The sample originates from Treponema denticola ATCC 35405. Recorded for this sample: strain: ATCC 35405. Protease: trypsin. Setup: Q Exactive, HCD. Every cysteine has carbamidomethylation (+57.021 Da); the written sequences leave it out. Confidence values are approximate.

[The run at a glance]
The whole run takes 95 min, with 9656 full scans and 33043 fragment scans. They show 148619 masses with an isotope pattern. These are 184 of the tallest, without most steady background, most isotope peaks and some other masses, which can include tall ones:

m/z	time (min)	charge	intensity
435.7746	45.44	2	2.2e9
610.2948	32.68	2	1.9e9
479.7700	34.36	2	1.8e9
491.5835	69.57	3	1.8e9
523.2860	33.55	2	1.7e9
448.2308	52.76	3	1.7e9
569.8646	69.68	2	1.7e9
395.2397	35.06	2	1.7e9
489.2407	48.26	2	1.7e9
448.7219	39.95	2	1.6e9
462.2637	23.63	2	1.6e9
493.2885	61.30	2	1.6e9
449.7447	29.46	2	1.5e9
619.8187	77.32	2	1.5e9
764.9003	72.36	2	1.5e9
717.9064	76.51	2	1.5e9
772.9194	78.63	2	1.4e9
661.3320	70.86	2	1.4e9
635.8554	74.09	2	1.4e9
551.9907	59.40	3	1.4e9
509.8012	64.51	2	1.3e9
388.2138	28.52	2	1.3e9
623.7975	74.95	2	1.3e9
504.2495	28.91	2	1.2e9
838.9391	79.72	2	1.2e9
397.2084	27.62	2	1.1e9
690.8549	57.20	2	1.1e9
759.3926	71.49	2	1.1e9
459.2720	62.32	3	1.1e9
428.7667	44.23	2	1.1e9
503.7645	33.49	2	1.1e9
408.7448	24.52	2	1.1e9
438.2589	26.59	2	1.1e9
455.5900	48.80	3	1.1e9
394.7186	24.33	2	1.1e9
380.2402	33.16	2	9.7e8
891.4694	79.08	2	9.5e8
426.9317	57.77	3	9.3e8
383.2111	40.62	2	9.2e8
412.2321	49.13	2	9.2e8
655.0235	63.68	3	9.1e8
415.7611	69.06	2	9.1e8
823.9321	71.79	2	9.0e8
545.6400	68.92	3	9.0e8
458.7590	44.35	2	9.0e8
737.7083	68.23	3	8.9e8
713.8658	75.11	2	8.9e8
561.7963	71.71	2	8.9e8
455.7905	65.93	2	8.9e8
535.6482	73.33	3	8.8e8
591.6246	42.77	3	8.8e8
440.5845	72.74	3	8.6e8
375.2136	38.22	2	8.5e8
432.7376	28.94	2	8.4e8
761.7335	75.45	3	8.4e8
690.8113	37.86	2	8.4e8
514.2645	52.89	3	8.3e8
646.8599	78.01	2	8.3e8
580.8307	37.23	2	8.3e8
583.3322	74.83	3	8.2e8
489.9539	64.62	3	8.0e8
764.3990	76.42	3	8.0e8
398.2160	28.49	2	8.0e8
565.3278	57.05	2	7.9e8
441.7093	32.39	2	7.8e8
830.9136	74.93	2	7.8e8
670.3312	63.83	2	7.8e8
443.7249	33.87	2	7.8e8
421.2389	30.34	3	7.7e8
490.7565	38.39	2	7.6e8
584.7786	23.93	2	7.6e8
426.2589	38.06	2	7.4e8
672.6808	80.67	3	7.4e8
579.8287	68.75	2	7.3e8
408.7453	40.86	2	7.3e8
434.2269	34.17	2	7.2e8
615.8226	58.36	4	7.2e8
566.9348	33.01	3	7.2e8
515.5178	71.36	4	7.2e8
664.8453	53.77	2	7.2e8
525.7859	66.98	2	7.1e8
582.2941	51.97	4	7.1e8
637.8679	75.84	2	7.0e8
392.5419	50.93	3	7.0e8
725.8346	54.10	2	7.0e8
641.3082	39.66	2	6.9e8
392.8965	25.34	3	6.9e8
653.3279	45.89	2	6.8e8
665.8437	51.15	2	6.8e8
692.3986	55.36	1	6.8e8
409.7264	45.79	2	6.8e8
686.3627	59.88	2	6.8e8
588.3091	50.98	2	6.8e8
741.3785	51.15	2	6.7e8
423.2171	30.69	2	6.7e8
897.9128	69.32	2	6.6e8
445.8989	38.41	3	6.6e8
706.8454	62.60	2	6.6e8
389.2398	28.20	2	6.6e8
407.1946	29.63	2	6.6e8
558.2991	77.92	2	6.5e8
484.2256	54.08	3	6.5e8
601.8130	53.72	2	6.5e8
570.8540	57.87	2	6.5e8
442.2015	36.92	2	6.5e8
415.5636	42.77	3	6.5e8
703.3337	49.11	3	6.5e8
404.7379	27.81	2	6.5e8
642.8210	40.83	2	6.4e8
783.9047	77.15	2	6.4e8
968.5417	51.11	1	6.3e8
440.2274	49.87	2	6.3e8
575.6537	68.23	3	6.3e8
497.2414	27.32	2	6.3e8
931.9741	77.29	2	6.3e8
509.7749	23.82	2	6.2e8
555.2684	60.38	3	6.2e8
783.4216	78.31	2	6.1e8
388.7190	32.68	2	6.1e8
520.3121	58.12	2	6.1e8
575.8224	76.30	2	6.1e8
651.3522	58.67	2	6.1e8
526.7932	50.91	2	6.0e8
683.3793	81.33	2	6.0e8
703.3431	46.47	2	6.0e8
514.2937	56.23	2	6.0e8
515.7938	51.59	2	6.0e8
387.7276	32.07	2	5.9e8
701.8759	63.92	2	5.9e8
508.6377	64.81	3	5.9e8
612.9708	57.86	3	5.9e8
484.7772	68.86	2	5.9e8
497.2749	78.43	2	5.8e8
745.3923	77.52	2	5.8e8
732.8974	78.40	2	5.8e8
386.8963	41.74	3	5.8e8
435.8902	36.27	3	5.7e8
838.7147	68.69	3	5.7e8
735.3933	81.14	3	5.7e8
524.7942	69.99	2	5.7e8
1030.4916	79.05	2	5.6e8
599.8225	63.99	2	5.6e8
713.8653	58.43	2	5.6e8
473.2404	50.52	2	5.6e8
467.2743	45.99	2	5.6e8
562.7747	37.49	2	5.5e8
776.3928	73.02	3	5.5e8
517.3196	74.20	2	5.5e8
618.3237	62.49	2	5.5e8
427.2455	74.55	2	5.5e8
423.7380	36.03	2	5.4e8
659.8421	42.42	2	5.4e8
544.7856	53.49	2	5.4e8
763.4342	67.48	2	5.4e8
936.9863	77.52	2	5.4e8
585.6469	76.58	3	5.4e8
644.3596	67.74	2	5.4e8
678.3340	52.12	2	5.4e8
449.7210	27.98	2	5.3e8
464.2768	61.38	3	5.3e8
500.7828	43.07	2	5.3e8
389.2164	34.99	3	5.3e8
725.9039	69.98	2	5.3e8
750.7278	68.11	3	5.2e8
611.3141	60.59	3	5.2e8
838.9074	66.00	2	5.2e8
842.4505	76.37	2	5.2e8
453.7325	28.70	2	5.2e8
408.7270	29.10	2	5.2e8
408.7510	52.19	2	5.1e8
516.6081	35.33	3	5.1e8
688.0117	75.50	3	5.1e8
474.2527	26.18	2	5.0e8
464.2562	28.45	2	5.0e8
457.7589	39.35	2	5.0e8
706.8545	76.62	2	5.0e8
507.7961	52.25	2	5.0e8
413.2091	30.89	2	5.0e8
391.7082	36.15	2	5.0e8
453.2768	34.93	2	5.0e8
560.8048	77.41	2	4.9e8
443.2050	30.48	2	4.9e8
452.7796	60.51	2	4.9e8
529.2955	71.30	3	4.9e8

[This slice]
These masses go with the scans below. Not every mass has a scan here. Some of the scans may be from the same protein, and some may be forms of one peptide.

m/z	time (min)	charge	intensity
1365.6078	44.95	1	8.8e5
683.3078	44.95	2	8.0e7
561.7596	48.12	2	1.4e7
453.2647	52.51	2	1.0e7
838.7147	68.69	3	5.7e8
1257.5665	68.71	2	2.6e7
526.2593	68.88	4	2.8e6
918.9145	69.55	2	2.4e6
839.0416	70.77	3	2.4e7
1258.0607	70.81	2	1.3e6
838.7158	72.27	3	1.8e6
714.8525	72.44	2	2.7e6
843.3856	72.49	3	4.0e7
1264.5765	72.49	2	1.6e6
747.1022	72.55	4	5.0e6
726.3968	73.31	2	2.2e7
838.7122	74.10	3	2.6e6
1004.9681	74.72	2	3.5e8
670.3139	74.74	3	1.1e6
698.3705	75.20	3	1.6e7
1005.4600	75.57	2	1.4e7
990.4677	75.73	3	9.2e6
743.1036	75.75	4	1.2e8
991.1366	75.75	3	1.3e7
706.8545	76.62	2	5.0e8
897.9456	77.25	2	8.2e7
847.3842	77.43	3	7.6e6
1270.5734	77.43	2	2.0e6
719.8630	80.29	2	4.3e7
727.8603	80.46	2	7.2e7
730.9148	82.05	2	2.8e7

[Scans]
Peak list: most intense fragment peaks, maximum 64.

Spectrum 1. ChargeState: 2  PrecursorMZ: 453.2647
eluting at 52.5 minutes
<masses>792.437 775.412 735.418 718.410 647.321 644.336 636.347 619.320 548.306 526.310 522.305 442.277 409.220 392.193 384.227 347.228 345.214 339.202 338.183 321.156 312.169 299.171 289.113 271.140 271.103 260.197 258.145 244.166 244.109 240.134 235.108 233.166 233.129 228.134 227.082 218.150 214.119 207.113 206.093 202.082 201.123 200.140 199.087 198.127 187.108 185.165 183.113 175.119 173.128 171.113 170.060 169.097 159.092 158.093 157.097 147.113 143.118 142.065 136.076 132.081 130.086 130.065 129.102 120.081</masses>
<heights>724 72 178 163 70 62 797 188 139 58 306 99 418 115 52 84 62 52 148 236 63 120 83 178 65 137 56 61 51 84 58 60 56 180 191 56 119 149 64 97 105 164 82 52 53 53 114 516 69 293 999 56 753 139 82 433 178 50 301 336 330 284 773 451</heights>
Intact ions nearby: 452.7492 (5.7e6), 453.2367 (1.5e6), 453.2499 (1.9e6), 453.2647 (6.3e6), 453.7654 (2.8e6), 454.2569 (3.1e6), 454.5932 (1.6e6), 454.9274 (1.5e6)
Fragment assignments: y1 at 175.12, y2 at 338.18, y3 at 409.22, y4 at 522.31, y5 at 636.35, y6 at 735.42, y7 at 792.44, b2 at 171.11, b4 at 384.23, y1-NH3 at 158.09, y2-NH3 at 321.16, y3-NH3 at 392.19, y5-NH3 at 619.32, y7-NH3 at 775.41, a2 at 143.12, internal-GVN at 271.14, internal-NLA at 299.17, Y immonium at 136.08
Interpretation: LGVNLAYR
Match probability: 0.99
Protein: Major outer sheath protein (TDE_0405, F7IWF6)

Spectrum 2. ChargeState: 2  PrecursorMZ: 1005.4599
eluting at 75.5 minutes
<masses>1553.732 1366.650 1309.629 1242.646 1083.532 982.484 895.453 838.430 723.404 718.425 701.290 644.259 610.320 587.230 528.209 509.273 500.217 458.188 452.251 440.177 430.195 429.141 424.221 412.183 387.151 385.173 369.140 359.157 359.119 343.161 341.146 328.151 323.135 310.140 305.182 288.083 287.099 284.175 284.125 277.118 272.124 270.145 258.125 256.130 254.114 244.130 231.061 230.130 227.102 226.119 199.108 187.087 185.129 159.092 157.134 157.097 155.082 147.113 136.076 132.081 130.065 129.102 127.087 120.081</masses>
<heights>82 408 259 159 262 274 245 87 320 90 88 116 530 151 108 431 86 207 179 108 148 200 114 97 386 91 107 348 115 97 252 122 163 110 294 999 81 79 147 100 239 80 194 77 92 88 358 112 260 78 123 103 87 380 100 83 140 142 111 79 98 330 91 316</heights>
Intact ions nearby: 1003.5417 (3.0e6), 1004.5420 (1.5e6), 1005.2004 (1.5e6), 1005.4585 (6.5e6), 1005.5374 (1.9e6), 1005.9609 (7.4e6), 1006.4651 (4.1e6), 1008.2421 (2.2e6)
Fragment assignments: y1 at 147.11, y3 at 305.18, y4 at 452.25, y5 at 509.27, y6 at 610.32, y7 at 723.40, y8 at 838.43, y9 at 895.45, y10 at 982.48, y11 at 1083.53, y13 at 1309.63, y14 at 1366.65, b2 at 231.06, b3 at 288.08, b4 at 387.15, b5 at 458.19, b7 at 701.29, y1-H2O at 129.10, b4-H2O at 369.14, b5-H2O at 440.18, a4 at 359.16, a5 at 430.20, internal-GP-CO at 127.09, internal-GP at 155.08, internal-GV at 157.10, internal-PE-CO at 199.11, internal-PE at 227.10, internal-AW-CO at 230.13, internal-AW at 258.13, internal-N[Deamidated]GV at 272.12, internal-GPE at 284.13, internal-PET-H2O at 310.14, internal-PET at 328.15, internal-N[Deamidated]GVA at 343.16, internal-GPET at 385.17, internal-PETSGD at 587.23, F immonium at 120.08, W immonium at 159.09
Interpretation: DN[Deamidated]GVAWGPETSGDITGFGTK
Match probability: 0.95
Protein: Major outer sheath protein (TDE_0405, F7IWF6)

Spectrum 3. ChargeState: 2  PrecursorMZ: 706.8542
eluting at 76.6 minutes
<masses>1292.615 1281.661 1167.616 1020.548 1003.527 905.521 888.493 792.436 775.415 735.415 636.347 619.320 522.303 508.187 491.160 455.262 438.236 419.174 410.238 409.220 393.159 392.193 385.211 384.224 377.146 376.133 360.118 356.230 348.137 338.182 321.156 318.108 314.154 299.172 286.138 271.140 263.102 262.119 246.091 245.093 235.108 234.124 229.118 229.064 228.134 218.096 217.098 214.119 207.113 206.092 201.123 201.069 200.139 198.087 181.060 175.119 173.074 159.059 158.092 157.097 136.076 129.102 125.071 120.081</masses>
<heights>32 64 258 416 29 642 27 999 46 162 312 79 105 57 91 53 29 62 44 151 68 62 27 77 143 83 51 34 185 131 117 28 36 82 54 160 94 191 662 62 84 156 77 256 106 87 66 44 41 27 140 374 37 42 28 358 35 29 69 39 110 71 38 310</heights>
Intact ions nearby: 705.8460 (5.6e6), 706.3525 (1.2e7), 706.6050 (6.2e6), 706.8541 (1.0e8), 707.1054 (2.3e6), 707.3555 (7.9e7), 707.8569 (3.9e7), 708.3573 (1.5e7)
Against scan 1, this peptide measures about 507.18 Da heavier. Recurring here: scan 1's y1, y2, y3, y4, y5, y6 and y7.
Fragment assignments: y1 at 175.12, y2 at 338.18, y3 at 409.22, y4 at 522.30, y5 at 636.35, y6 at 735.42, y7 at 792.44, y8 at 905.52, y9 at 1020.55, y10 at 1167.62, y11 at 1281.66, b2 at 246.09, b3 at 393.16, b4 at 508.19, y1-NH3 at 158.09, y2-NH3 at 321.16, y3-NH3 at 392.19, y5-NH3 at 619.32, y7-NH3 at 775.42, y8-NH3 at 888.49, y9-NH3 at 1003.53, b2-NH3 at 229.06, b3-NH3 at 376.13, b4-NH3 at 491.16, a2 at 218.10, internal-GV-CO at 129.10, internal-GV at 157.10, internal-NL-CO at 200.14, internal-DL-CO at 201.12, internal-AY-CO at 207.11, internal-VN at 214.12, internal-NL at 228.13, internal-DL at 229.12, internal-NF-CO at 234.12, internal-AY at 235.11, internal-NF at 262.12, internal-FD at 263.10, internal-GVN at 271.14, internal-DLG at 286.14, internal-NLA at 299.17, internal-NFD at 377.15, internal-LGVN at 384.22, internal-DLGV at 385.21, F immonium at 120.08, Y immonium at 136.08
Interpretation: MNFDLGVNLAYR
Match probability: 0.99
Protein: Major outer sheath protein (TDE_0405, F7IWF6)

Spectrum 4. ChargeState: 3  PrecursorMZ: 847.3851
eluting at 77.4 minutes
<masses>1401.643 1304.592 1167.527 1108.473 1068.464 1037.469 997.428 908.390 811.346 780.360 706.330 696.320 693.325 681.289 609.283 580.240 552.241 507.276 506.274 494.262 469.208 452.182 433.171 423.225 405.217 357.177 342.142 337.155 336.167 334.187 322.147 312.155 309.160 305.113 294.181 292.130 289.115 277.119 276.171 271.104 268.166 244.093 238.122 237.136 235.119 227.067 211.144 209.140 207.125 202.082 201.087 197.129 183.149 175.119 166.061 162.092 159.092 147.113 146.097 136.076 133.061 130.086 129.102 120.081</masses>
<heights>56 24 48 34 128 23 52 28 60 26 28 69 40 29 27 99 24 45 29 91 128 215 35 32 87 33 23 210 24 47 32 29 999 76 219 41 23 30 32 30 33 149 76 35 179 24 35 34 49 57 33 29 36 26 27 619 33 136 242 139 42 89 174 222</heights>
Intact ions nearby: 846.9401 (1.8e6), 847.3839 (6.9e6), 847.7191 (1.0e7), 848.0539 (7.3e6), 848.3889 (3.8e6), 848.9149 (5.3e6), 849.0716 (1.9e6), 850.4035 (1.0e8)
Fragment assignments: y1 at 147.11, y2 at 294.18, y3 at 423.23, y4 at 494.26, y5 at 609.28, y6 at 696.32, y7 at 811.35, y8 at 997.43, y9 at 1068.46, y10 at 1167.53, y11 at 1304.59, y12 at 1401.64, b2 at 337.16, b3 at 452.18, b4 at 580.24, b5 at 693.33, b6 at 780.36, y1-H2O at 129.10, y1-NH3 at 130.09, y2-H2O at 276.17, y3-H2O at 405.22, a1 at 146.10, a2 at 309.16, a4 at 552.24, internal-AE at 201.09, internal-SN at 202.08, internal-PH-CO at 207.13, internal-HV-CO at 209.14, internal-PH at 235.12, internal-HV at 237.14, internal-DQ at 244.09, internal-SNS-H2O at 271.10, internal-EF at 277.12, internal-SNS at 289.12, internal-PHV at 334.19, internal-DQL at 357.18, internal-PHVAWD at 706.33, F immonium at 120.08, Y immonium at 136.08, W immonium at 159.09
Interpretation: [Delta:H(2)C(2)]-FYDQLSNSASPHVAWDSDAEFK
Match probability: 0.85
Next best: another sequence or form (0.15)
Protein: Major outer sheath protein (TDE_0405, F7IWF6)

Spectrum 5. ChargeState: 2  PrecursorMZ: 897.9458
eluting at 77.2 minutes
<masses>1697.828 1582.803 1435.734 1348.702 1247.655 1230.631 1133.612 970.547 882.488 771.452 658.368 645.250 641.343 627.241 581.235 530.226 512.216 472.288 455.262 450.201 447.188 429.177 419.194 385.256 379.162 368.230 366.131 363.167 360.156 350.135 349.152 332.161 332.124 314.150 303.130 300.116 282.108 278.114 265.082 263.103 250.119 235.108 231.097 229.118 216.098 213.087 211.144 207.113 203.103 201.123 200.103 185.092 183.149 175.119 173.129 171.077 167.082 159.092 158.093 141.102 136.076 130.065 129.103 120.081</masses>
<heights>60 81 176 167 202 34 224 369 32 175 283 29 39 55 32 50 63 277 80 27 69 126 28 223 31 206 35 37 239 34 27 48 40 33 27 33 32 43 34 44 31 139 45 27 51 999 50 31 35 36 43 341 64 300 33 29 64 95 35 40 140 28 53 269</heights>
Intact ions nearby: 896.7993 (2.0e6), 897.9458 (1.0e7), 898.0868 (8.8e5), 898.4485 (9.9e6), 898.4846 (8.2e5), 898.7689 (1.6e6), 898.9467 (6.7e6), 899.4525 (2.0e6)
Fragment assignments: y1 at 175.12, y3 at 385.26, y4 at 472.29, y5 at 658.37, y6 at 771.45, y8 at 970.55, y9 at 1133.61, y10 at 1247.66, y11 at 1348.70, y12 at 1435.73, y13 at 1582.80, y14 at 1697.83, b2 at 213.09, b3 at 360.16, b4 at 447.19, y1-NH3 at 158.09, y3-NH3 at 368.23, y4-NH3 at 455.26, y5-NH3 at 641.34, y7-NH3 at 882.49, y10-NH3 at 1230.63, b4-H2O at 429.18, b5-H2O at 530.23, b6-NH3 at 645.25, a2 at 185.09, a3 at 332.16, a4 at 419.19, internal-PI-CO at 183.15, internal-AQ at 200.10, internal-FS-CO at 207.11, internal-PI at 211.14, internal-TN at 216.10, internal-FS at 235.11, internal-NY-CO at 250.12, internal-DF at 263.10, internal-NY at 278.11, internal-STN at 303.13, internal-DFS-H2O at 332.12, internal-NYA at 349.15, internal-DFS at 350.14, internal-YAQ at 363.17, internal-TNY at 379.16, internal-FSTN at 450.20, F immonium at 120.08, Y immonium at 136.08, W immonium at 159.09
Interpretation: PDFSTNYAQIWSPIR
Match probability: 0.99
Protein: Major outer sheath protein (TDE_0405, F7IWF6)

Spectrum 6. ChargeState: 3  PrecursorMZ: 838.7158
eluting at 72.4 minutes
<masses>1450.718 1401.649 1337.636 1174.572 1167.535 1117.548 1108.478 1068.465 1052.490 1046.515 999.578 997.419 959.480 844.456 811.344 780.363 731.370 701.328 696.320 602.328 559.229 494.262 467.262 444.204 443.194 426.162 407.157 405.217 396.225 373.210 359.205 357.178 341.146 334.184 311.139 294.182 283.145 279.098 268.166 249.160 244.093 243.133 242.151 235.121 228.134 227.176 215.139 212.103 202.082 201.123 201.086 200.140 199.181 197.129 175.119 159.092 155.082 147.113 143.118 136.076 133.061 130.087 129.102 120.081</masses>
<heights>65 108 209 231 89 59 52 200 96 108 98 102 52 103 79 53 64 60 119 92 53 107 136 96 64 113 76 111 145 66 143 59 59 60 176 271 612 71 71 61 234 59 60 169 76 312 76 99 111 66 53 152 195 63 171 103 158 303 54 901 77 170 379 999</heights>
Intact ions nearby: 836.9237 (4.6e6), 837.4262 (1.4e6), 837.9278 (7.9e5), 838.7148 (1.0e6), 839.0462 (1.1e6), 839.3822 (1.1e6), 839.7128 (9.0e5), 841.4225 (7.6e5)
Against scan 4, this peptide measures about 26.01 Da lighter. Recurring here: that scan's y2, y4, y6, y7, y8, y9, y10 and y12. Moved by the same mass: scan 4's b2 to 311.14.
Fragment assignments: y1 at 147.11, y2 at 294.18, y4 at 494.26, y6 at 696.32, y7 at 811.34, y8 at 997.42, y9 at 1068.47, y10 at 1167.54, y12 at 1401.65, y12^2 at 701.33, y14^2 at 780.36, b2 at 311.14, b3 at 426.16, y1-H2O at 129.10, y1-NH3 at 130.09, y3-H2O at 405.22, a2 at 283.15, internal-AE at 201.09, internal-LS at 201.12, internal-SN at 202.08, internal-PH at 235.12, internal-QL at 242.15, internal-DQ at 244.09, internal-YD at 279.10, internal-DQL at 357.18, internal-YDQ at 407.16, F immonium at 120.08, Y immonium at 136.08, W immonium at 159.09
Interpretation: FYDQLSNSASPHVAWDSDAEFK
Match probability: 0.99
Protein: Major outer sheath protein (TDE_0405, F7IWF6)

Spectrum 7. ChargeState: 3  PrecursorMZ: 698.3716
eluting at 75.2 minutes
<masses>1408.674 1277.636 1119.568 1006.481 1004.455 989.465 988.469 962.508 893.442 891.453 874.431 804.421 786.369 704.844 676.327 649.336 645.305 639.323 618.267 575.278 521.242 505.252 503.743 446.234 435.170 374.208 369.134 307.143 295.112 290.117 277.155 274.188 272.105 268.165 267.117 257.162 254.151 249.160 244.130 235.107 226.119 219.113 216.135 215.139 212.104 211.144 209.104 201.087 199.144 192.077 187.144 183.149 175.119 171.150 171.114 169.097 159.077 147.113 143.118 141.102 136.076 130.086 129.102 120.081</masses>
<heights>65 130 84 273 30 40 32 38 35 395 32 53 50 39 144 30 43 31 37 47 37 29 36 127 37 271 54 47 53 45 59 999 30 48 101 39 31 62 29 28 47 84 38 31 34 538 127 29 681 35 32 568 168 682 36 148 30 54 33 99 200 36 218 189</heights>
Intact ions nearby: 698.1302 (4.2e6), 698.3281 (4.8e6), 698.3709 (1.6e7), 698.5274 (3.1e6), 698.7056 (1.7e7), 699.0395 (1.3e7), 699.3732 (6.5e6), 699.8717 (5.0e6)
Fragment assignments: y1 at 175.12, y2 at 274.19, y4 at 446.23, y5 at 575.28, y6 at 676.33, y7 at 804.42, y8 at 891.45, y9 at 1006.48, y9^2 at 503.74, y10 at 1119.57, y12 at 1277.64, y12^2 at 639.32, y13 at 1408.67, y13^2 at 704.84, y14^2 at 786.37, b2 at 199.14, y2-NH3 at 257.16, y8-NH3 at 874.43, y9-H2O at 988.47, a2 at 171.15, internal-GT at 159.08, internal-IP-CO at 183.15, internal-TL-CO at 187.14, internal-IP at 211.14, internal-TL at 215.14, internal-SK at 216.14, internal-LY-CO at 249.16, internal-YM-CO at 267.12, internal-MGT-H2O at 272.11, internal-LY at 277.16, internal-MGT at 290.12, internal-YM at 295.11, internal-PLY at 374.21, internal-PLYM at 505.25, Y immonium at 136.08
Interpretation: VVIPLYMGTLN[Deamidated]SKTEGDVR
Match probability: 0.95
Protein: Major outer sheath protein (TDE_0405, F7IWF6)

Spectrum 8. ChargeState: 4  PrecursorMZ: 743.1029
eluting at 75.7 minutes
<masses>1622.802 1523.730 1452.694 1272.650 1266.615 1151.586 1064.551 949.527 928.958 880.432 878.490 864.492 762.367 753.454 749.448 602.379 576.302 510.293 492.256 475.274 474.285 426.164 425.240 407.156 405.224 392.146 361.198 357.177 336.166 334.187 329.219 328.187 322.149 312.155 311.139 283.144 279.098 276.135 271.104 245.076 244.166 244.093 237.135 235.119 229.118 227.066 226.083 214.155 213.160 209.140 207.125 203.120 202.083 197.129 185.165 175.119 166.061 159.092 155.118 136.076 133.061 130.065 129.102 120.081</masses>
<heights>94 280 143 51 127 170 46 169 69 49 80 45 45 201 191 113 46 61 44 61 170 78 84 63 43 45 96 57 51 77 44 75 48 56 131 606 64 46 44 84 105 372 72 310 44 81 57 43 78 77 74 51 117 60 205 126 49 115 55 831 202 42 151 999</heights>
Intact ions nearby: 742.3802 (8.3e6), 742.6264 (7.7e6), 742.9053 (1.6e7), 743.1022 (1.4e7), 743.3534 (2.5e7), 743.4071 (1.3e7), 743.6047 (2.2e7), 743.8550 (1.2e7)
Compared with scan 6, the neutral mass is about 455.26 Da heavier. Recurring here: that scan's b2 and b3. Moved by the same mass: that scan's y1 to 602.38 (y4 here), y2 to 749.45 (y5 here), y4 to 949.53 (y7 here), y6 to 1151.59 (y9 here), y7 to 1266.62 (y10 here).
Fragment assignments: y1 at 175.12, y2 at 361.20, y3 at 474.29, y4 at 602.38, y5 at 749.45, y6 at 878.49, y7 at 949.53, y8 at 1064.55, y9 at 1151.59, y9^2 at 576.30, y10 at 1266.62, y11 at 1452.69, y12 at 1523.73, y12^2 at 762.37, y13 at 1622.80, y14^2 at 880.43, y15^2 at 928.96, b2 at 311.14, b3 at 426.16, a2 at 283.14, internal-SN at 202.08, internal-PH-CO at 207.13, internal-HV-CO at 209.14, internal-PH at 235.12, internal-HV at 237.14, internal-DQ at 244.09, internal-YD at 279.10, internal-SPH at 322.15, internal-PHV at 334.19, internal-DQL at 357.18, internal-PHVA at 405.22, internal-YDQ at 407.16, F immonium at 120.08, Y immonium at 136.08, W immonium at 159.09
Interpretation: FYDQLSNSASPHVAWDSDAEFKLWR
Match probability: 0.99
Protein: Major outer sheath protein (TDE_0405, F7IWF6)

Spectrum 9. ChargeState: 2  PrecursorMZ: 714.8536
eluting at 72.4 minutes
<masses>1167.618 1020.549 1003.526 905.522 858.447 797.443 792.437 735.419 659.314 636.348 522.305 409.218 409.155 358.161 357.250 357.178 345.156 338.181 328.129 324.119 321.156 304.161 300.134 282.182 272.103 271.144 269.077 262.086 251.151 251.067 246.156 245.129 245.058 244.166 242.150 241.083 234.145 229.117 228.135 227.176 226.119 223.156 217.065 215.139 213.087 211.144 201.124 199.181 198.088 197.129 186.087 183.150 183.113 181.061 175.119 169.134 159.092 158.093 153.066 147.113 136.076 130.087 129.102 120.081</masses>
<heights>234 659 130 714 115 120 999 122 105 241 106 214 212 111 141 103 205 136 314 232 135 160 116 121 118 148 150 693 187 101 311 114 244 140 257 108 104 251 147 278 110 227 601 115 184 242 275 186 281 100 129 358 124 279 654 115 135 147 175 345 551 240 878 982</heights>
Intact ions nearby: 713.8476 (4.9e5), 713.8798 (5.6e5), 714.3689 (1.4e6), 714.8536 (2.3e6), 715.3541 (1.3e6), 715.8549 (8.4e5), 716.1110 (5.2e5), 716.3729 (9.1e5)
Against scan 3, the neutral mass is about 16.00 Da heavier. The peaks in common include that scan's y3, y4, y5, y6, y7, y8, y9 and y10. Moved by the same mass: scan 3's b2 to 262.09, b3 to 409.16.
Fragment assignments: y1 at 175.12, y2 at 338.18, y3 at 409.22, y4 at 522.31, y5 at 636.35, y6 at 735.42, y7 at 792.44, y8 at 905.52, y9 at 1020.55, y10 at 1167.62, b2 at 262.09, b3 at 409.16, y1-NH3 at 158.09, y2-NH3 at 321.16, y9-NH3 at 1003.53, b2-CH4SO at 198.09, b2-NH3 at 245.06, b3-CH4SO at 345.16, internal-DL-CO at 201.12, internal-NL at 228.14, internal-DL at 229.12, F immonium at 120.08, Y immonium at 136.08
Interpretation: M[Oxidation]NFDLGVNLAYR
Match probability: 0.99
Protein: Major outer sheath protein (TDE_0405, F7IWF6)

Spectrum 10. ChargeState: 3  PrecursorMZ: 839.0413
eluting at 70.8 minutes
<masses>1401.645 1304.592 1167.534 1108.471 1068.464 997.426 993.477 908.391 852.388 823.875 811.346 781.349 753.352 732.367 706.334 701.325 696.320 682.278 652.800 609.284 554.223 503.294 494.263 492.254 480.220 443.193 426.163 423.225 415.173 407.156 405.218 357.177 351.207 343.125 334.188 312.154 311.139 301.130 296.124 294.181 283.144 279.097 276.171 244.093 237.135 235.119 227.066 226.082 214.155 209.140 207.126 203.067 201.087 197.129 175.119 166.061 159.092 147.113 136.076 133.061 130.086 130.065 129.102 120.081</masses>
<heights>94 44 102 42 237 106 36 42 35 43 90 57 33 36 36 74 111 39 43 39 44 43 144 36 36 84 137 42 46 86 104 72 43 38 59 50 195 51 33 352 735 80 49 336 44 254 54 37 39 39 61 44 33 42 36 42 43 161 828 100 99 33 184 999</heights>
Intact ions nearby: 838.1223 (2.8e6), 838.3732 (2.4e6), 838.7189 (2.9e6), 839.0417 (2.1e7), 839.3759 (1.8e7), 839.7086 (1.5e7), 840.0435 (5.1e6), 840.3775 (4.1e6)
Against scan 6, the neutral mass is about 0.98 Da heavier. Recurring here: that scan's y4, y6, y7, y8, y9, y10, y12 and y12^2.
Fragment assignments: y1 at 147.11, y2 at 294.18, y3 at 423.23, y4 at 494.26, y5 at 609.28, y6 at 696.32, y7 at 811.35, y8 at 997.43, y9 at 1068.46, y10 at 1167.53, y11 at 1304.59, y11^2 at 652.80, y12 at 1401.65, y12^2 at 701.33, y15^2 at 823.88, b2 at 311.14, b3 at 426.16, b4 at 554.22, y1-H2O at 129.10, y1-NH3 at 130.09, y2-H2O at 276.17, y3-H2O at 405.22, a2 at 283.14, internal-AE at 201.09, internal-SN[Deamidated] at 203.07, internal-PH-CO at 207.13, internal-HV-CO at 209.14, internal-PH at 235.12, internal-HV at 237.14, internal-DQ at 244.09, internal-YD at 279.10, internal-PHV at 334.19, internal-DQL at 357.18, internal-YDQ at 407.16, internal-PHVAWD at 706.33, F immonium at 120.08, Y immonium at 136.08, W immonium at 159.09
Interpretation: FYDQLSN[Deamidated]SASPHVAWDSDAEFK
Match probability: 0.90
Next best: FYDQLSNSASPHVAWDSDAEFK isolated at M+1 (0.05)
The 1 Da shift has two readings: isotope or deamidation.
Protein: Major outer sheath protein (TDE_0405, F7IWF6)

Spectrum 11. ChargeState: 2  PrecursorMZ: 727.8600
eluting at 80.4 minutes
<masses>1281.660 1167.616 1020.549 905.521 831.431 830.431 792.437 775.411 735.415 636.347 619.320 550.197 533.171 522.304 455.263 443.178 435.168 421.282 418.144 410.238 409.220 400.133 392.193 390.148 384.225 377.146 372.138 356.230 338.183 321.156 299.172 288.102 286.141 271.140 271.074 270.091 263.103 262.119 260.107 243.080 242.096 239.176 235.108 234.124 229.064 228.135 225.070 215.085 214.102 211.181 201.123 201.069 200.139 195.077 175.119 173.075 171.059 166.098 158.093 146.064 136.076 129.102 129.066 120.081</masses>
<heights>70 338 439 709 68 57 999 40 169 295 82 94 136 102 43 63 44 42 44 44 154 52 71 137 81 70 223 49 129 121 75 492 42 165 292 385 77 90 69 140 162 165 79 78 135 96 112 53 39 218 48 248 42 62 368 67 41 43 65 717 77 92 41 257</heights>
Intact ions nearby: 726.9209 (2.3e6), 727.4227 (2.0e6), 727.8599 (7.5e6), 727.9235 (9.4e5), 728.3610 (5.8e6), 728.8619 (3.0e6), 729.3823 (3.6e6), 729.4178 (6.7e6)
Compared with scan 9, the neutral mass is about 26.01 Da heavier. The peaks in common include that scan's y3, y4, y5, y6, y7, y8, y9 and y10. Shifted by that mass: that scan's b2 to 288.10, b3 to 435.17.
Fragment assignments: y1 at 175.12, y2 at 338.18, y3 at 409.22, y4 at 522.30, y5 at 636.35, y6 at 735.42, y7 at 792.44, y8 at 905.52, y9 at 1020.55, y10 at 1167.62, y11 at 1281.66, b2 at 288.10, b3 at 435.17, b4 at 550.20, y1-NH3 at 158.09, y2-NH3 at 321.16, y3-NH3 at 392.19, y5-NH3 at 619.32, y7-NH3 at 775.41, b2-H2O at 270.09, b2-NH3 at 271.07, b3-NH3 at 418.14, b4-NH3 at 533.17, a1 at 146.06, a2 at 260.11, internal-NL-CO at 200.14, internal-NL at 228.14, internal-NF-CO at 234.12, internal-AY at 235.11, internal-NF at 262.12, internal-FD at 263.10, internal-GVN at 271.14, internal-DLG at 286.14, internal-NLA at 299.17, internal-NFD at 377.15, internal-LGVN at 384.23, F immonium at 120.08, Y immonium at 136.08
Interpretation: [Delta:H(2)C(2)]-M[Oxidation]NFDLGVNLAYR
Match probability: 0.85
Next best: another sequence or form (0.15)
Protein: Major outer sheath protein (TDE_0405, F7IWF6)

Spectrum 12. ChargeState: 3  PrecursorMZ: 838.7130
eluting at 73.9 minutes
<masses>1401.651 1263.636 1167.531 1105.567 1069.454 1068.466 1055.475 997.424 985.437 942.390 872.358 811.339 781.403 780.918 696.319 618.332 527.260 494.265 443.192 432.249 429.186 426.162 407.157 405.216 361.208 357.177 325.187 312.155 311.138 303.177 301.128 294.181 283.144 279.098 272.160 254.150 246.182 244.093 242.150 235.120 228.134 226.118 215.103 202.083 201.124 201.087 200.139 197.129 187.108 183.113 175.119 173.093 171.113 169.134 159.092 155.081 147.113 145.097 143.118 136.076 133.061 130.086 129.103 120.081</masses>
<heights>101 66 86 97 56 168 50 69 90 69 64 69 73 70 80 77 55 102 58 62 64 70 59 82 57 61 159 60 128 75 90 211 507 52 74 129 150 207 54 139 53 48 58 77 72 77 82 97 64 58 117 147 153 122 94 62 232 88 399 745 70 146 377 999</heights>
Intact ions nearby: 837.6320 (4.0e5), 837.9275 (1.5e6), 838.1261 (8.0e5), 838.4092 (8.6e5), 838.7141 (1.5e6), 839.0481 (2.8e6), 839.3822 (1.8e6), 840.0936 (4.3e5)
The same precursor as scan 6, but 2 min later. Shared peaks include that scan's y2, y4, y6, y7, y8, y9, y10 and y12.
Fragment assignments: y1 at 147.11, y2 at 294.18, y4 at 494.27, y6 at 696.32, y7 at 811.34, y8 at 997.42, y9 at 1068.47, y10 at 1167.53, y12 at 1401.65, b2 at 311.14, b3 at 426.16, y1-H2O at 129.10, y1-NH3 at 130.09, y3-H2O at 405.22, a2 at 283.14, internal-VA-CO at 143.12, internal-VA at 171.11, internal-AE-CO at 173.09, internal-LS-H2O at 183.11, internal-AE at 201.09, internal-LS at 201.12, internal-SN at 202.08, internal-PH at 235.12, internal-QL at 242.15, internal-DQ at 244.09, internal-YD at 279.10, internal-DQL at 357.18, internal-YDQ at 407.16, F immonium at 120.08, Y immonium at 136.08, W immonium at 159.09
Interpretation: FYDQLSNSASPHVAWDSDAEFK
Match probability: 0.99
Protein: Major outer sheath protein (TDE_0405, F7IWF6)

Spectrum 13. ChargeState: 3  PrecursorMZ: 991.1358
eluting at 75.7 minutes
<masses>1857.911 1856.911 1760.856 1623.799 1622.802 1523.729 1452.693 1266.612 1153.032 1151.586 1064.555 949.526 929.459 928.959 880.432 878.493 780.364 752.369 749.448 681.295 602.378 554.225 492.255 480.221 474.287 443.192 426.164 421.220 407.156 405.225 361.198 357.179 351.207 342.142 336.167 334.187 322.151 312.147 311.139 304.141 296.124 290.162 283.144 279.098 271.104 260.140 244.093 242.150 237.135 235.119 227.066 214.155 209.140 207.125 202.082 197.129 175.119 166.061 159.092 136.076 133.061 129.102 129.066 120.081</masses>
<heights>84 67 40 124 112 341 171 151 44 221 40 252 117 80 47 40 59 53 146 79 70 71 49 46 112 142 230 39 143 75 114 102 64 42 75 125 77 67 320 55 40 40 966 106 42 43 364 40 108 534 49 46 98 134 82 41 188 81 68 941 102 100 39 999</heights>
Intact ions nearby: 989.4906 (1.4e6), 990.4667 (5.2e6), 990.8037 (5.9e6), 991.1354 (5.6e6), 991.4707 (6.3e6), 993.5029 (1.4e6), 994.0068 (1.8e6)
Fragment assignments: y1 at 175.12, y2 at 361.20, y3 at 474.29, y4 at 602.38, y5 at 749.45, y6 at 878.49, y7 at 949.53, y8 at 1064.56, y9 at 1151.59, y10 at 1266.61, y11 at 1452.69, y12 at 1523.73, y13 at 1622.80, y14^2 at 880.43, y15 at 1856.91, y15^2 at 928.96, b2 at 311.14, b3 at 426.16, b4 at 554.23, a2 at 283.14, internal-SN at 202.08, internal-PH-CO at 207.13, internal-HV-CO at 209.14, internal-QL-CO at 214.16, internal-PH at 235.12, internal-HV at 237.14, internal-QL at 242.15, internal-DQ at 244.09, internal-YD at 279.10, internal-SPH-H2O at 304.14, internal-SPH at 322.15, internal-PHV at 334.19, internal-DQL at 357.18, internal-PHVA at 405.23, internal-YDQ at 407.16, internal-SPHV at 421.22, F immonium at 120.08, Y immonium at 136.08, W immonium at 159.09, y15^2 13C at 929.46, y13 13C at 1623.80, y15 13C at 1857.91
Interpretation: FYDQLSNSASPHVAWDSDAEFKLWR isolated at M+2
Match probability: 0.95
Protein: Major outer sheath protein (TDE_0405, F7IWF6)

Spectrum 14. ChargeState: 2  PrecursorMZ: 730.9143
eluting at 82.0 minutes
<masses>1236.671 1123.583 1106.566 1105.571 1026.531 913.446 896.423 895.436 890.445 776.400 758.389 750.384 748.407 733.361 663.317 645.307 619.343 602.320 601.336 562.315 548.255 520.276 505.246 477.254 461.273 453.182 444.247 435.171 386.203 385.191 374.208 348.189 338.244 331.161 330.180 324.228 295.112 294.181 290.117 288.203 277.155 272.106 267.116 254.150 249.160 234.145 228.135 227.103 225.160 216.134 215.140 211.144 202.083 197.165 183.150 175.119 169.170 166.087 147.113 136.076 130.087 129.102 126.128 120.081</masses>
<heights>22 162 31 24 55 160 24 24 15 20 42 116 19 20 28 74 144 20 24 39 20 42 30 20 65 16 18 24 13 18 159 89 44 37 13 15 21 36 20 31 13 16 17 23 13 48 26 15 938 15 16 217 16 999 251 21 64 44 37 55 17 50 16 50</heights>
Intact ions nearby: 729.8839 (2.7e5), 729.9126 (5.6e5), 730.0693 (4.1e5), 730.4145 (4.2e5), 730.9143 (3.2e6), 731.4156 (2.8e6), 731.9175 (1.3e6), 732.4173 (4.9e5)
Fragment assignments: y1 at 147.11, y2 at 234.15, y3 at 348.19, y4 at 461.27, y5 at 562.32, y6 at 619.34, y7 at 750.38, y8 at 913.45, y9 at 1026.53, y10 at 1123.58, y11 at 1236.67, b2 at 225.16, b3 at 338.24, y1-H2O at 129.10, y1-NH3 at 130.09, y2-H2O at 216.13, y3-H2O at 330.18, y3-NH3 at 331.16, y4-NH3 at 444.25, y6-H2O at 601.34, y6-NH3 at 602.32, y7-NH3 at 733.36, y8-H2O at 895.44, y8-NH3 at 896.42, y10-H2O at 1105.57, y10-NH3 at 1106.57, a2 at 197.17, internal-IP-CO at 183.15, internal-NS at 202.08, internal-IP at 211.14, internal-TL at 215.14, internal-LN at 228.14, internal-LY-CO at 249.16, internal-YM-CO at 267.12, internal-MGT-H2O at 272.11, internal-LY at 277.16, internal-MGT at 290.12, internal-YM at 295.11, internal-IPL at 324.23, internal-PLY at 374.21, internal-GTLN at 386.20, internal-YMGT at 453.18, internal-PLYM at 505.25, internal-PLYMGT at 663.32, Y immonium at 136.08
Interpretation: [Delta:H(2)C(2)]-VVIPLYMGTLNSK
Match probability: 0.85
Next best: another sequence or form (0.15)
Protein: Major outer sheath protein (TDE_0405, F7IWF6)

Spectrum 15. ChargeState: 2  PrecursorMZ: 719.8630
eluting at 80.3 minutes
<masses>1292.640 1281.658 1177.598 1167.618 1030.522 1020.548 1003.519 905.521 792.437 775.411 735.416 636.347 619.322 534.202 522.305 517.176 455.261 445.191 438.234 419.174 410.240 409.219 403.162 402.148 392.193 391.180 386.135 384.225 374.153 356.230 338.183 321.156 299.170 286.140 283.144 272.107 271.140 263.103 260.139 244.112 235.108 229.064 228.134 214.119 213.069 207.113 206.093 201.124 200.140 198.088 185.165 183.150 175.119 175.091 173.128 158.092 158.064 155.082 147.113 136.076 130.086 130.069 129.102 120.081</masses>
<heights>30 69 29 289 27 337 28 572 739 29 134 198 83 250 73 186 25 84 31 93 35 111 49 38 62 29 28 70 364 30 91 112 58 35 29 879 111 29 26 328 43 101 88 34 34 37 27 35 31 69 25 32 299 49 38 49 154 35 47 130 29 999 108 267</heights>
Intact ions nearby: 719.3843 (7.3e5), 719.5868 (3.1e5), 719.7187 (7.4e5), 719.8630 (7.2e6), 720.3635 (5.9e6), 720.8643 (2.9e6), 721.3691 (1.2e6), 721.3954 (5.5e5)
Against scan 11, the neutral mass is about 15.99 Da lighter. Shared peaks include that scan's y4, y5, y6, y7, y8, y9, y10 and y11. Shifted by that mass: scan 11's b2 to 272.11, b3 to 419.17, b4 to 534.20.
Fragment assignments: y1 at 175.12, y2 at 338.18, y3 at 409.22, y4 at 522.31, y5 at 636.35, y6 at 735.42, y7 at 792.44, y8 at 905.52, y9 at 1020.55, y10 at 1167.62, y11 at 1281.66, b1 at 158.06, b2 at 272.11, b3 at 419.17, b4 at 534.20, y1-NH3 at 158.09, y2-NH3 at 321.16, y3-NH3 at 392.19, y5-NH3 at 619.32, y7-NH3 at 775.41, y9-NH3 at 1003.52, b3-NH3 at 402.15, b4-NH3 at 517.18, a1 at 130.07, a2 at 244.11, a3 at 391.18, internal-NL-CO at 200.14, internal-AY-CO at 207.11, internal-VN at 214.12, internal-NL at 228.13, internal-AY at 235.11, internal-FD at 263.10, internal-GVN at 271.14, internal-DLG at 286.14, internal-NLA at 299.17, internal-LGVN at 384.23, F immonium at 120.08, Y immonium at 136.08
Interpretation: [Delta:H(2)C(2)]-MNFDLGVNLAYR
Match probability: 0.90
Protein: Major outer sheath protein (TDE_0405, F7IWF6)

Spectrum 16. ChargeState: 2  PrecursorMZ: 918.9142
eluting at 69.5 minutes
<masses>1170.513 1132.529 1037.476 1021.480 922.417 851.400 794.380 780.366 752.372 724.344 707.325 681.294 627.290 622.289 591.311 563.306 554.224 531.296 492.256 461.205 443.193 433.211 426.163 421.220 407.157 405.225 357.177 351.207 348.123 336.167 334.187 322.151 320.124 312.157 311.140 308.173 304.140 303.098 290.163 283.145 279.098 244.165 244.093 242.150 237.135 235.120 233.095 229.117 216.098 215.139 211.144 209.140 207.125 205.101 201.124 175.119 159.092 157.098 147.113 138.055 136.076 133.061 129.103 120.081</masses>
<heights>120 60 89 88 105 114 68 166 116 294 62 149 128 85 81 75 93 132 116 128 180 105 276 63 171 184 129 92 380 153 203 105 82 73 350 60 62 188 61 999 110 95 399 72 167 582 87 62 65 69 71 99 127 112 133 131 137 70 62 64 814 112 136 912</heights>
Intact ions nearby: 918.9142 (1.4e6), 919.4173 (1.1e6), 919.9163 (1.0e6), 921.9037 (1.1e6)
Relative to scan 12, this peptide measures about 677.30 Da lighter. The peaks in common include that scan's b2 and b3. Shifted by that mass: that scan's y8 to 320.12 (y2 here), y12 to 724.34 (y6 here).
Fragment assignments: y2 at 320.12, y5 at 627.29, y6 at 724.34, y11 at 1170.51, b2 at 311.14, b3 at 426.16, b4 at 554.22, a2 at 283.15, internal-SPH-H2O at 304.14, internal-HVA at 308.17, internal-SPH at 322.15, internal-PHV at 334.19, internal-DQL at 357.18, internal-PHVA at 405.23, internal-YDQ at 407.16, internal-SPHV at 421.22, F immonium at 120.08, Y immonium at 136.08, W immonium at 159.09
Interpretation: FYDQLSNSASPHVAWD
Match probability: 0.75
Next best: another sequence or form (0.25)
Protein: Major outer sheath protein (TDE_0405, F7IWF6), if the peptide is right

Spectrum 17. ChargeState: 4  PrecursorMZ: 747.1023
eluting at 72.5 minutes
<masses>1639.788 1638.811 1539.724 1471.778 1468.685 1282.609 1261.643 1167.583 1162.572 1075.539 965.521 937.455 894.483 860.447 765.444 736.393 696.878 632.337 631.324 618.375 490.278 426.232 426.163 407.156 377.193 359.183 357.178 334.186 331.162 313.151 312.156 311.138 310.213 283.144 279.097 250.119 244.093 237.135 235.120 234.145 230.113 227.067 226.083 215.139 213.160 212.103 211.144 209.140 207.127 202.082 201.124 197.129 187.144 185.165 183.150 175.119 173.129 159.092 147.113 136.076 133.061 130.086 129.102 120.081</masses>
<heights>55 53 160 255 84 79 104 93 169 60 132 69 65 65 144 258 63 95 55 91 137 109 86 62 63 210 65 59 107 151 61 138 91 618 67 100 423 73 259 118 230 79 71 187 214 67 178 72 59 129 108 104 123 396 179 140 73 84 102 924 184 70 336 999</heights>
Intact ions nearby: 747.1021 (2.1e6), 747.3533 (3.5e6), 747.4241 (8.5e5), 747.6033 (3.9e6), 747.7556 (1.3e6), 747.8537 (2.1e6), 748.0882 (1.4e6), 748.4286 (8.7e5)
Against scan 8, the neutral mass is about 16.00 Da heavier. Recurring here: scan 8's b2, b3 and y1. Moved by the same mass: that scan's y2 to 377.19, y3 to 490.28, y4 to 618.38, y5 to 765.44, y6 to 894.48.
Fragment assignments: y1 at 175.12, y2 at 377.19, y3 at 490.28, y4 at 618.38, y5 at 765.44, y6 at 894.48, y7 at 965.52, y9 at 1167.58, y10 at 1282.61, y11 at 1468.69, y12 at 1539.72, y13 at 1638.81, b2 at 311.14, b3 at 426.16, y2-H2O at 359.18, a2 at 283.14, internal-PHV at 334.19, internal-DQL at 357.18, internal-YDQ at 407.16, F immonium at 120.08, Y immonium at 136.08, W immonium at 159.09
Interpretation: FYDQLSNSASPHVAWDSDAEFKLW[Oxidation]R
Match probability: 0.90
Protein: Major outer sheath protein (TDE_0405, F7IWF6)

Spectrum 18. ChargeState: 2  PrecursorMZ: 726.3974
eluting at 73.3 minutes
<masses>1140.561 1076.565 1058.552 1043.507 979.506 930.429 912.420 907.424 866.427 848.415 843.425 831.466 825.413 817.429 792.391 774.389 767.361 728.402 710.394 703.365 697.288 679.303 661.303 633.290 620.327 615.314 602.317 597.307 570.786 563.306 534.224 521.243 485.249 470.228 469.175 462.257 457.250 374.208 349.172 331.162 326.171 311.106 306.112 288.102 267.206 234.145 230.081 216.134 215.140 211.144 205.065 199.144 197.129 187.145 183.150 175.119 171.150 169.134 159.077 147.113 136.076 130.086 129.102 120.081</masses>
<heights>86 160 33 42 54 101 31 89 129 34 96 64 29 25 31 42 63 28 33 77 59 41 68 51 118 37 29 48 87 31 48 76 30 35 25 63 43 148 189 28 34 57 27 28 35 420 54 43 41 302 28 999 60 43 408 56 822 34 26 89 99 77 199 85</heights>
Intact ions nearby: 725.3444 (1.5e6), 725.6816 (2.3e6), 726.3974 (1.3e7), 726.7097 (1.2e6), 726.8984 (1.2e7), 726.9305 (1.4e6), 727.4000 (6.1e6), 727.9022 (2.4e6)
Fragment assignments: y1 at 147.11, y2 at 234.15, y3 at 349.17, y4 at 462.26, y5 at 563.31, y6 at 620.33, y7 at 767.36, y8 at 930.43, y9 at 1043.51, y10 at 1140.56, y10^2 at 570.79, b2 at 199.14, y1-H2O at 129.10, y1-NH3 at 130.09, y2-H2O at 216.13, y3-H2O at 331.16, y6-H2O at 602.32, y7-CH4SO at 703.37, y8-CH4SO at 866.43, y8-H2O at 912.42, y9-CH4SO at 979.51, y10-CH4SO at 1076.57, a2 at 171.15, internal-GT at 159.08, internal-IP-CO at 183.15, internal-TL-CO at 187.15, internal-TL-H2O at 197.13, internal-M[Oxidation]G at 205.07, internal-IP at 211.14, internal-TL at 215.14, internal-M[Oxidation]GT-H2O at 288.10, internal-M[Oxidation]GT at 306.11, internal-YM[Oxidation] at 311.11, internal-PLY at 374.21, internal-YM[Oxidation]GT at 469.18, internal-PLYM[Oxidation] at 521.24, Y immonium at 136.08
Interpretation: VVIPLYM[Oxidation]GTLN[Deamidated]SK
Match probability: 0.99
Protein: Major outer sheath protein (TDE_0405, F7IWF6)

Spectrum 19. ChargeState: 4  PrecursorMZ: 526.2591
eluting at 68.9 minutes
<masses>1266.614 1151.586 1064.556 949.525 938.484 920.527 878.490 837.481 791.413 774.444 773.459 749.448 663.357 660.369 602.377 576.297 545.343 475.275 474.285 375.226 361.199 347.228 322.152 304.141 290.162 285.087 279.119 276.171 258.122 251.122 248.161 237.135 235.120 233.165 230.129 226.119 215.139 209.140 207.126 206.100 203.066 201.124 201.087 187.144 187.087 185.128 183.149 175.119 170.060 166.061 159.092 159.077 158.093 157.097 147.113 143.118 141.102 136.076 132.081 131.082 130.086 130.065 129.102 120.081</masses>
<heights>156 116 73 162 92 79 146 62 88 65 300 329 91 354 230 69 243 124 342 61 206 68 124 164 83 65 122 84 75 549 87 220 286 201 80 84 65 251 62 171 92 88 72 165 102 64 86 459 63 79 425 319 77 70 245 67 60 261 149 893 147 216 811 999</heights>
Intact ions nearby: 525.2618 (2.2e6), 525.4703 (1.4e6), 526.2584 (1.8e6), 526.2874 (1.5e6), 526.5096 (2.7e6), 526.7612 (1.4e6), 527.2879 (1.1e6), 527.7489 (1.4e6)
Compared with scan 8, the neutral mass is about 867.38 Da lighter. Recurring here: scan 8's y4, y5, y6, y7, y8, y9, y9^2 and y10.
Fragment assignments: y1 at 175.12, y2 at 361.20, y3 at 474.29, y4 at 602.38, y5 at 749.45, y5^2 at 375.23, y6 at 878.49, y7 at 949.53, y8 at 1064.56, y9 at 1151.59, y9^2 at 576.30, y10 at 1266.61, b2 at 159.08, y1-NH3 at 158.09, a2 at 131.08, internal-AE at 201.09, internal-DS at 203.07, internal-PH-CO at 207.13, internal-HV-CO at 209.14, internal-AW-CO at 230.13, internal-PH at 235.12, internal-HV at 237.14, internal-AW at 258.12, internal-FK at 276.17, internal-SPH-H2O at 304.14, internal-SPH at 322.15, F immonium at 120.08, W immonium at 159.09
Interpretation: SASPHVAWDSDAEFKLWR
Match probability: 0.99
Protein: Major outer sheath protein (TDE_0405, F7IWF6)

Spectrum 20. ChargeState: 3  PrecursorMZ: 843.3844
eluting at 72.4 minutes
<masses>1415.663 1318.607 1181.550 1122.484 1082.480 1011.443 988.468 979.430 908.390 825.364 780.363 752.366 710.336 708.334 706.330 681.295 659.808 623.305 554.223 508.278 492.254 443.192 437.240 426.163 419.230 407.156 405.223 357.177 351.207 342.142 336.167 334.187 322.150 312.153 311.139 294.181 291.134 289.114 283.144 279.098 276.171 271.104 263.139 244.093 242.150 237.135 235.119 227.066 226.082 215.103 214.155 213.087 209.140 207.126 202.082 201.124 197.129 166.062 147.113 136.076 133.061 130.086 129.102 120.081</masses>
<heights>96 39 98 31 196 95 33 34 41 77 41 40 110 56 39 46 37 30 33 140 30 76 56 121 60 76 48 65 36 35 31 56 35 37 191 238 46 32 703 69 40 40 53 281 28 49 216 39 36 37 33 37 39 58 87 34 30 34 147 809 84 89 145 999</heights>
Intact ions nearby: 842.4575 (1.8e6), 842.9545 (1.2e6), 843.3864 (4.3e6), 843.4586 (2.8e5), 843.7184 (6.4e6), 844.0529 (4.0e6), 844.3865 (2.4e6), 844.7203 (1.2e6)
Against scan 6, the neutral mass is about 14.01 Da heavier. Shared peaks include scan 6's b2, b3, y1 and y2. Moved by the same mass: that scan's y4 to 508.28, y6 to 710.34, y7 to 825.36, y8 to 1011.44, y9 to 1082.48.
Fragment assignments: y1 at 147.11, y2 at 294.18, y3 at 437.24, y4 at 508.28, y5 at 623.31, y5^2 at 312.15, y6 at 710.34, y7 at 825.36, y8 at 1011.44, y9 at 1082.48, y10 at 1181.55, y11 at 1318.61, y11^2 at 659.81, y12 at 1415.66, y12^2 at 708.33, b2 at 311.14, b3 at 426.16, b4 at 554.22, y1-H2O at 129.10, y1-NH3 at 130.09, y2-H2O at 276.17, y3-H2O at 419.23, a2 at 283.14, internal-LS at 201.12, internal-SN at 202.08, internal-PH-CO at 207.13, internal-HV-CO at 209.14, internal-QL-CO at 214.16, internal-AE[Methyl] at 215.10, internal-PH at 235.12, internal-HV at 237.14, internal-QL at 242.15, internal-DQ at 244.09, internal-E[Methyl]F-CO at 263.14, internal-SNS-H2O at 271.10, internal-YD at 279.10, internal-SNS at 289.11, internal-E[Methyl]F at 291.13, internal-SPH at 322.15, internal-PHV at 334.19, internal-DQL at 357.18, internal-PHVA at 405.22, internal-YDQ at 407.16, internal-PHVAWD at 706.33, F immonium at 120.08, Y immonium at 136.08
Interpretation: FYDQLSNSASPHVAWDSDAE[Methyl]FK
Match probability: 0.90
Protein: Major outer sheath protein (TDE_0405, F7IWF6)

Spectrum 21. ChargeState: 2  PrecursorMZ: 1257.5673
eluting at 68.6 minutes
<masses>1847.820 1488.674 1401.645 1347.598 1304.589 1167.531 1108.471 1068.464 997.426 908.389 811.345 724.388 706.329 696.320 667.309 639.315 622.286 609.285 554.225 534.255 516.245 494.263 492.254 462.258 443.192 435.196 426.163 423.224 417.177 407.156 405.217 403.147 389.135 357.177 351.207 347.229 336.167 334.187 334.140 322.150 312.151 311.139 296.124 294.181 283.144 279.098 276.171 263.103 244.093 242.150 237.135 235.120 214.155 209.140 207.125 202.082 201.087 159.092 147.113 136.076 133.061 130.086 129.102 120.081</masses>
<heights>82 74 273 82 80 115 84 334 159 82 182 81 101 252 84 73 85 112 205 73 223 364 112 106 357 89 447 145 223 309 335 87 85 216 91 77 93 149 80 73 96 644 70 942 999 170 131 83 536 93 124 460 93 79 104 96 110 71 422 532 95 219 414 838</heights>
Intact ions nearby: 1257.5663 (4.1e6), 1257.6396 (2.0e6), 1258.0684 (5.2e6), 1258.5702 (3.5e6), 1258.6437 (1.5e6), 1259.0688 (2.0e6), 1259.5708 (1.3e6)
Same neutral mass as scan 12, at another charge, but 5 min earlier. Shared peaks include scan 12's y2, y4, y6, y7, y8, y9, y10 and y12.
Fragment assignments: y1 at 147.11, y2 at 294.18, y3 at 423.22, y4 at 494.26, y5 at 609.29, y6 at 696.32, y7 at 811.35, y8 at 997.43, y9 at 1068.46, y10 at 1167.53, y11 at 1304.59, y12 at 1401.65, y13 at 1488.67, y17 at 1847.82, b2 at 311.14, b3 at 426.16, b4 at 554.23, b5 at 667.31, b12 at 1347.60, y1-H2O at 129.10, y1-NH3 at 130.09, y2-H2O at 276.17, y3-H2O at 405.22, a2 at 283.14, a5 at 639.32, internal-AE at 201.09, internal-SN at 202.08, internal-PH-CO at 207.13, internal-HV-CO at 209.14, internal-QL-CO at 214.16, internal-PH at 235.12, internal-HV at 237.14, internal-QL at 242.15, internal-DQ at 244.09, internal-YD at 279.10, internal-SPH at 322.15, internal-PHV at 334.19, internal-DQL at 357.18, internal-SDAE at 403.15, internal-YDQ at 407.16, internal-PHVAWD at 706.33, F immonium at 120.08, Y immonium at 136.08, W immonium at 159.09
Interpretation: FYDQLSNSASPHVAWDSDAEFK
Match probability: 0.99
Protein: Major outer sheath protein (TDE_0405, F7IWF6)

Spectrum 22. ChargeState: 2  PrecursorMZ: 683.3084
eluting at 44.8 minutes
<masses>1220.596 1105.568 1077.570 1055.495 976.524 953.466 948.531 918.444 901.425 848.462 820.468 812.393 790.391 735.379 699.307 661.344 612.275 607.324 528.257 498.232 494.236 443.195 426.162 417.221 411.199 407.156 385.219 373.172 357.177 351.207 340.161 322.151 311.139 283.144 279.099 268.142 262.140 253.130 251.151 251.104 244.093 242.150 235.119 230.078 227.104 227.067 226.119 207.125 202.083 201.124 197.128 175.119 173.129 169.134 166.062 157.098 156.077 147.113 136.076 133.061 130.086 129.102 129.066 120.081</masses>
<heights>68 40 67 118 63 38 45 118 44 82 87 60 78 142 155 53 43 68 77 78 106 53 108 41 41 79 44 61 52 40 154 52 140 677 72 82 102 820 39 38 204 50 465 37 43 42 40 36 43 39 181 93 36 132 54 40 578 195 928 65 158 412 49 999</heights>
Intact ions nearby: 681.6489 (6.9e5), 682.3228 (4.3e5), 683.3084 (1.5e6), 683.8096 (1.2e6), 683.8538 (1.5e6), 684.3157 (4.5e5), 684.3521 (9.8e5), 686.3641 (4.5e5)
Compared with scan 12, the neutral mass is about 1148.51 Da lighter. Shared peaks include that scan's b2 and b3. Shifted by that mass: scan 12's y12 to 253.13 (y2 here).
Fragment assignments: y1 at 156.08, y2 at 253.13, y3 at 340.16, y4 at 411.20, y5 at 498.23, y6 at 612.28, y7 at 699.31, y8 at 812.39, b2 at 311.14, b3 at 426.16, y2-H2O at 235.12, y3-H2O at 322.15, a2 at 283.14, internal-LS-CO at 173.13, internal-LS at 201.12, internal-SN at 202.08, internal-QL at 242.15, internal-DQ at 244.09, internal-YD-CO at 251.10, internal-YD at 279.10, internal-DQL at 357.18, internal-YDQ at 407.16, F immonium at 120.08, Y immonium at 136.08
Interpretation: FYDQLSNSASPH
Match probability: 0.99
Protein: Major outer sheath protein (TDE_0405, F7IWF6)

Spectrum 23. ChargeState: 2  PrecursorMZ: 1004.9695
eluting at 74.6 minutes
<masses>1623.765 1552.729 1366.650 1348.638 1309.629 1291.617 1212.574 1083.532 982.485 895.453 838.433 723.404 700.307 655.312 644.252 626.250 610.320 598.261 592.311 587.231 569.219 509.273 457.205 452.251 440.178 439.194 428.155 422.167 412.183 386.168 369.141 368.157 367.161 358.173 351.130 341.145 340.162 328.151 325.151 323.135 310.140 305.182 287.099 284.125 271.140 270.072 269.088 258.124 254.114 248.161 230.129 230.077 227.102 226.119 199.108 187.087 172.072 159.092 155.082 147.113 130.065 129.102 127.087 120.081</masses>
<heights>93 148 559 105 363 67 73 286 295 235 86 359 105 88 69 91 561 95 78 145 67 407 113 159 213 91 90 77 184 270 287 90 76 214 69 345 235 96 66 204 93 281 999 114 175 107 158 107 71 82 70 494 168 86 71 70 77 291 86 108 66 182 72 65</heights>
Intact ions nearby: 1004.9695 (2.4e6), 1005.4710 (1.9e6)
Against scan 2, this peptide measures about 0.98 Da lighter. Shared peaks include scan 2's y6, y7, y8, y9, y10, y11, y13 and y14. Moved by the same mass: scan 2's b2 to 230.08, b3 to 287.10, b4 to 386.17, b5 to 457.21, b7 to 700.31.
Fragment assignments: y1 at 147.11, y2 at 248.16, y3 at 305.18, y4 at 452.25, y5 at 509.27, y6 at 610.32, y7 at 723.40, y8 at 838.43, y9 at 895.45, y10 at 982.49, y11 at 1083.53, y12 at 1212.57, y13 at 1309.63, y13^2 at 655.31, y14 at 1366.65, y15 at 1552.73, y16 at 1623.77, b2 at 230.08, b3 at 287.10, b4 at 386.17, b5 at 457.21, b7 at 700.31, y1-H2O at 129.10, y6-H2O at 592.31, y13-H2O at 1291.62, y14-H2O at 1348.64, b3-H2O at 269.09, b3-NH3 at 270.07, b4-H2O at 368.16, b4-NH3 at 369.14, b5-H2O at 439.19, b5-NH3 at 440.18, a4 at 358.17, internal-GP-CO at 127.09, internal-GP at 155.08, internal-NG at 172.07, internal-PE-CO at 199.11, internal-PE at 227.10, internal-AW-CO at 230.13, internal-AW at 258.12, internal-NGV at 271.14, internal-GPE at 284.13, internal-PET-H2O at 310.14, internal-PET at 328.15, internal-PETSGD at 587.23, F immonium at 120.08, W immonium at 159.09
Interpretation: DNGVAWGPETSGDITGFGTK
Match probability: 0.98
Protein: Major outer sheath protein (TDE_0405, F7IWF6)

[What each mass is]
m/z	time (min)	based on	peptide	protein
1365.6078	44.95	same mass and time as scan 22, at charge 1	FYDQLSNSASPH	Major outer sheath protein (F7IWF6)
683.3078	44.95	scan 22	FYDQLSNSASPH	Major outer sheath protein (F7IWF6)
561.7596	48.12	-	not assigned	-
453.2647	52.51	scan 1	LGVNLAYR	Major outer sheath protein (F7IWF6)
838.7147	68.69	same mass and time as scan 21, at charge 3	FYDQLSNSASPHVAWDSDAEFK	Major outer sheath protein (F7IWF6)
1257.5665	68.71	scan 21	FYDQLSNSASPHVAWDSDAEFK	Major outer sheath protein (F7IWF6)
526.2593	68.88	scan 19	SASPHVAWDSDAEFKLWR	Major outer sheath protein (F7IWF6)
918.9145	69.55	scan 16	FYDQLSNSASPHVAWD (uncertain)	Major outer sheath protein (F7IWF6), if the peptide is right
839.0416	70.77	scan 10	FYDQLSN[Deamidated]SASPHVAWDSDAEFK	Major outer sheath protein (F7IWF6)
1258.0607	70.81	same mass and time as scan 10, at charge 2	FYDQLSN[Deamidated]SASPHVAWDSDAEFK	Major outer sheath protein (F7IWF6)
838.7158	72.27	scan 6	FYDQLSNSASPHVAWDSDAEFK	Major outer sheath protein (F7IWF6)
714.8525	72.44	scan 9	M[Oxidation]NFDLGVNLAYR	Major outer sheath protein (F7IWF6)
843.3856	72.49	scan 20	FYDQLSNSASPHVAWDSDAE[Methyl]FK	Major outer sheath protein (F7IWF6)
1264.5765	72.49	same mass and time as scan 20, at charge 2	FYDQLSNSASPHVAWDSDAE[Methyl]FK	Major outer sheath protein (F7IWF6)
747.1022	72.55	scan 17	FYDQLSNSASPHVAWDSDAEFKLW[Oxidation]R	Major outer sheath protein (F7IWF6)
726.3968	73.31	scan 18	VVIPLYM[Oxidation]GTLN[Deamidated]SK	Major outer sheath protein (F7IWF6)
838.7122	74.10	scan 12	FYDQLSNSASPHVAWDSDAEFK	Major outer sheath protein (F7IWF6)
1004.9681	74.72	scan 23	DNGVAWGPETSGDITGFGTK	Major outer sheath protein (F7IWF6)
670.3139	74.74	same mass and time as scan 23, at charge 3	DNGVAWGPETSGDITGFGTK	Major outer sheath protein (F7IWF6)
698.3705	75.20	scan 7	VVIPLYMGTLN[Deamidated]SKTEGDVR	Major outer sheath protein (F7IWF6)
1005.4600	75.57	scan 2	DN[Deamidated]GVAWGPETSGDITGFGTK	Major outer sheath protein (F7IWF6)
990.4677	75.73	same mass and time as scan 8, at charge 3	FYDQLSNSASPHVAWDSDAEFKLWR	Major outer sheath protein (F7IWF6)
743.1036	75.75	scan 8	FYDQLSNSASPHVAWDSDAEFKLWR	Major outer sheath protein (F7IWF6)
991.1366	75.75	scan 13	FYDQLSNSASPHVAWDSDAEFKLWR isolated at M+2	Major outer sheath protein (F7IWF6)
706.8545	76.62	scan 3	MNFDLGVNLAYR	Major outer sheath protein (F7IWF6)
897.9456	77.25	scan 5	PDFSTNYAQIWSPIR	Major outer sheath protein (F7IWF6)
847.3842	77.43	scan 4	[Delta:H(2)C(2)]-FYDQLSNSASPHVAWDSDAEFK	Major outer sheath protein (F7IWF6)
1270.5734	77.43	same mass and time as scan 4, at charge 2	[Delta:H(2)C(2)]-FYDQLSNSASPHVAWDSDAEFK	Major outer sheath protein (F7IWF6)
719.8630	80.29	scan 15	[Delta:H(2)C(2)]-MNFDLGVNLAYR	Major outer sheath protein (F7IWF6)
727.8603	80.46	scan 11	[Delta:H(2)C(2)]-M[Oxidation]NFDLGVNLAYR	Major outer sheath protein (F7IWF6)
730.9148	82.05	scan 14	[Delta:H(2)C(2)]-VVIPLYMGTLNSK	Major outer sheath protein (F7IWF6)

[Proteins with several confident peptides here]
- Scans 1, 2, 3, 4, 5, 6, 7, 8, 9, 10, 11, 12, 13, 14, 15, 17, 18, 19, 20, 21, 22 and 23: 10 peptides of Major outer sheath protein (TDE_0405, F7IWF6). These scans cover residues 58-113 and 136-170 of its 543 residues. Scan 16 may belong here too.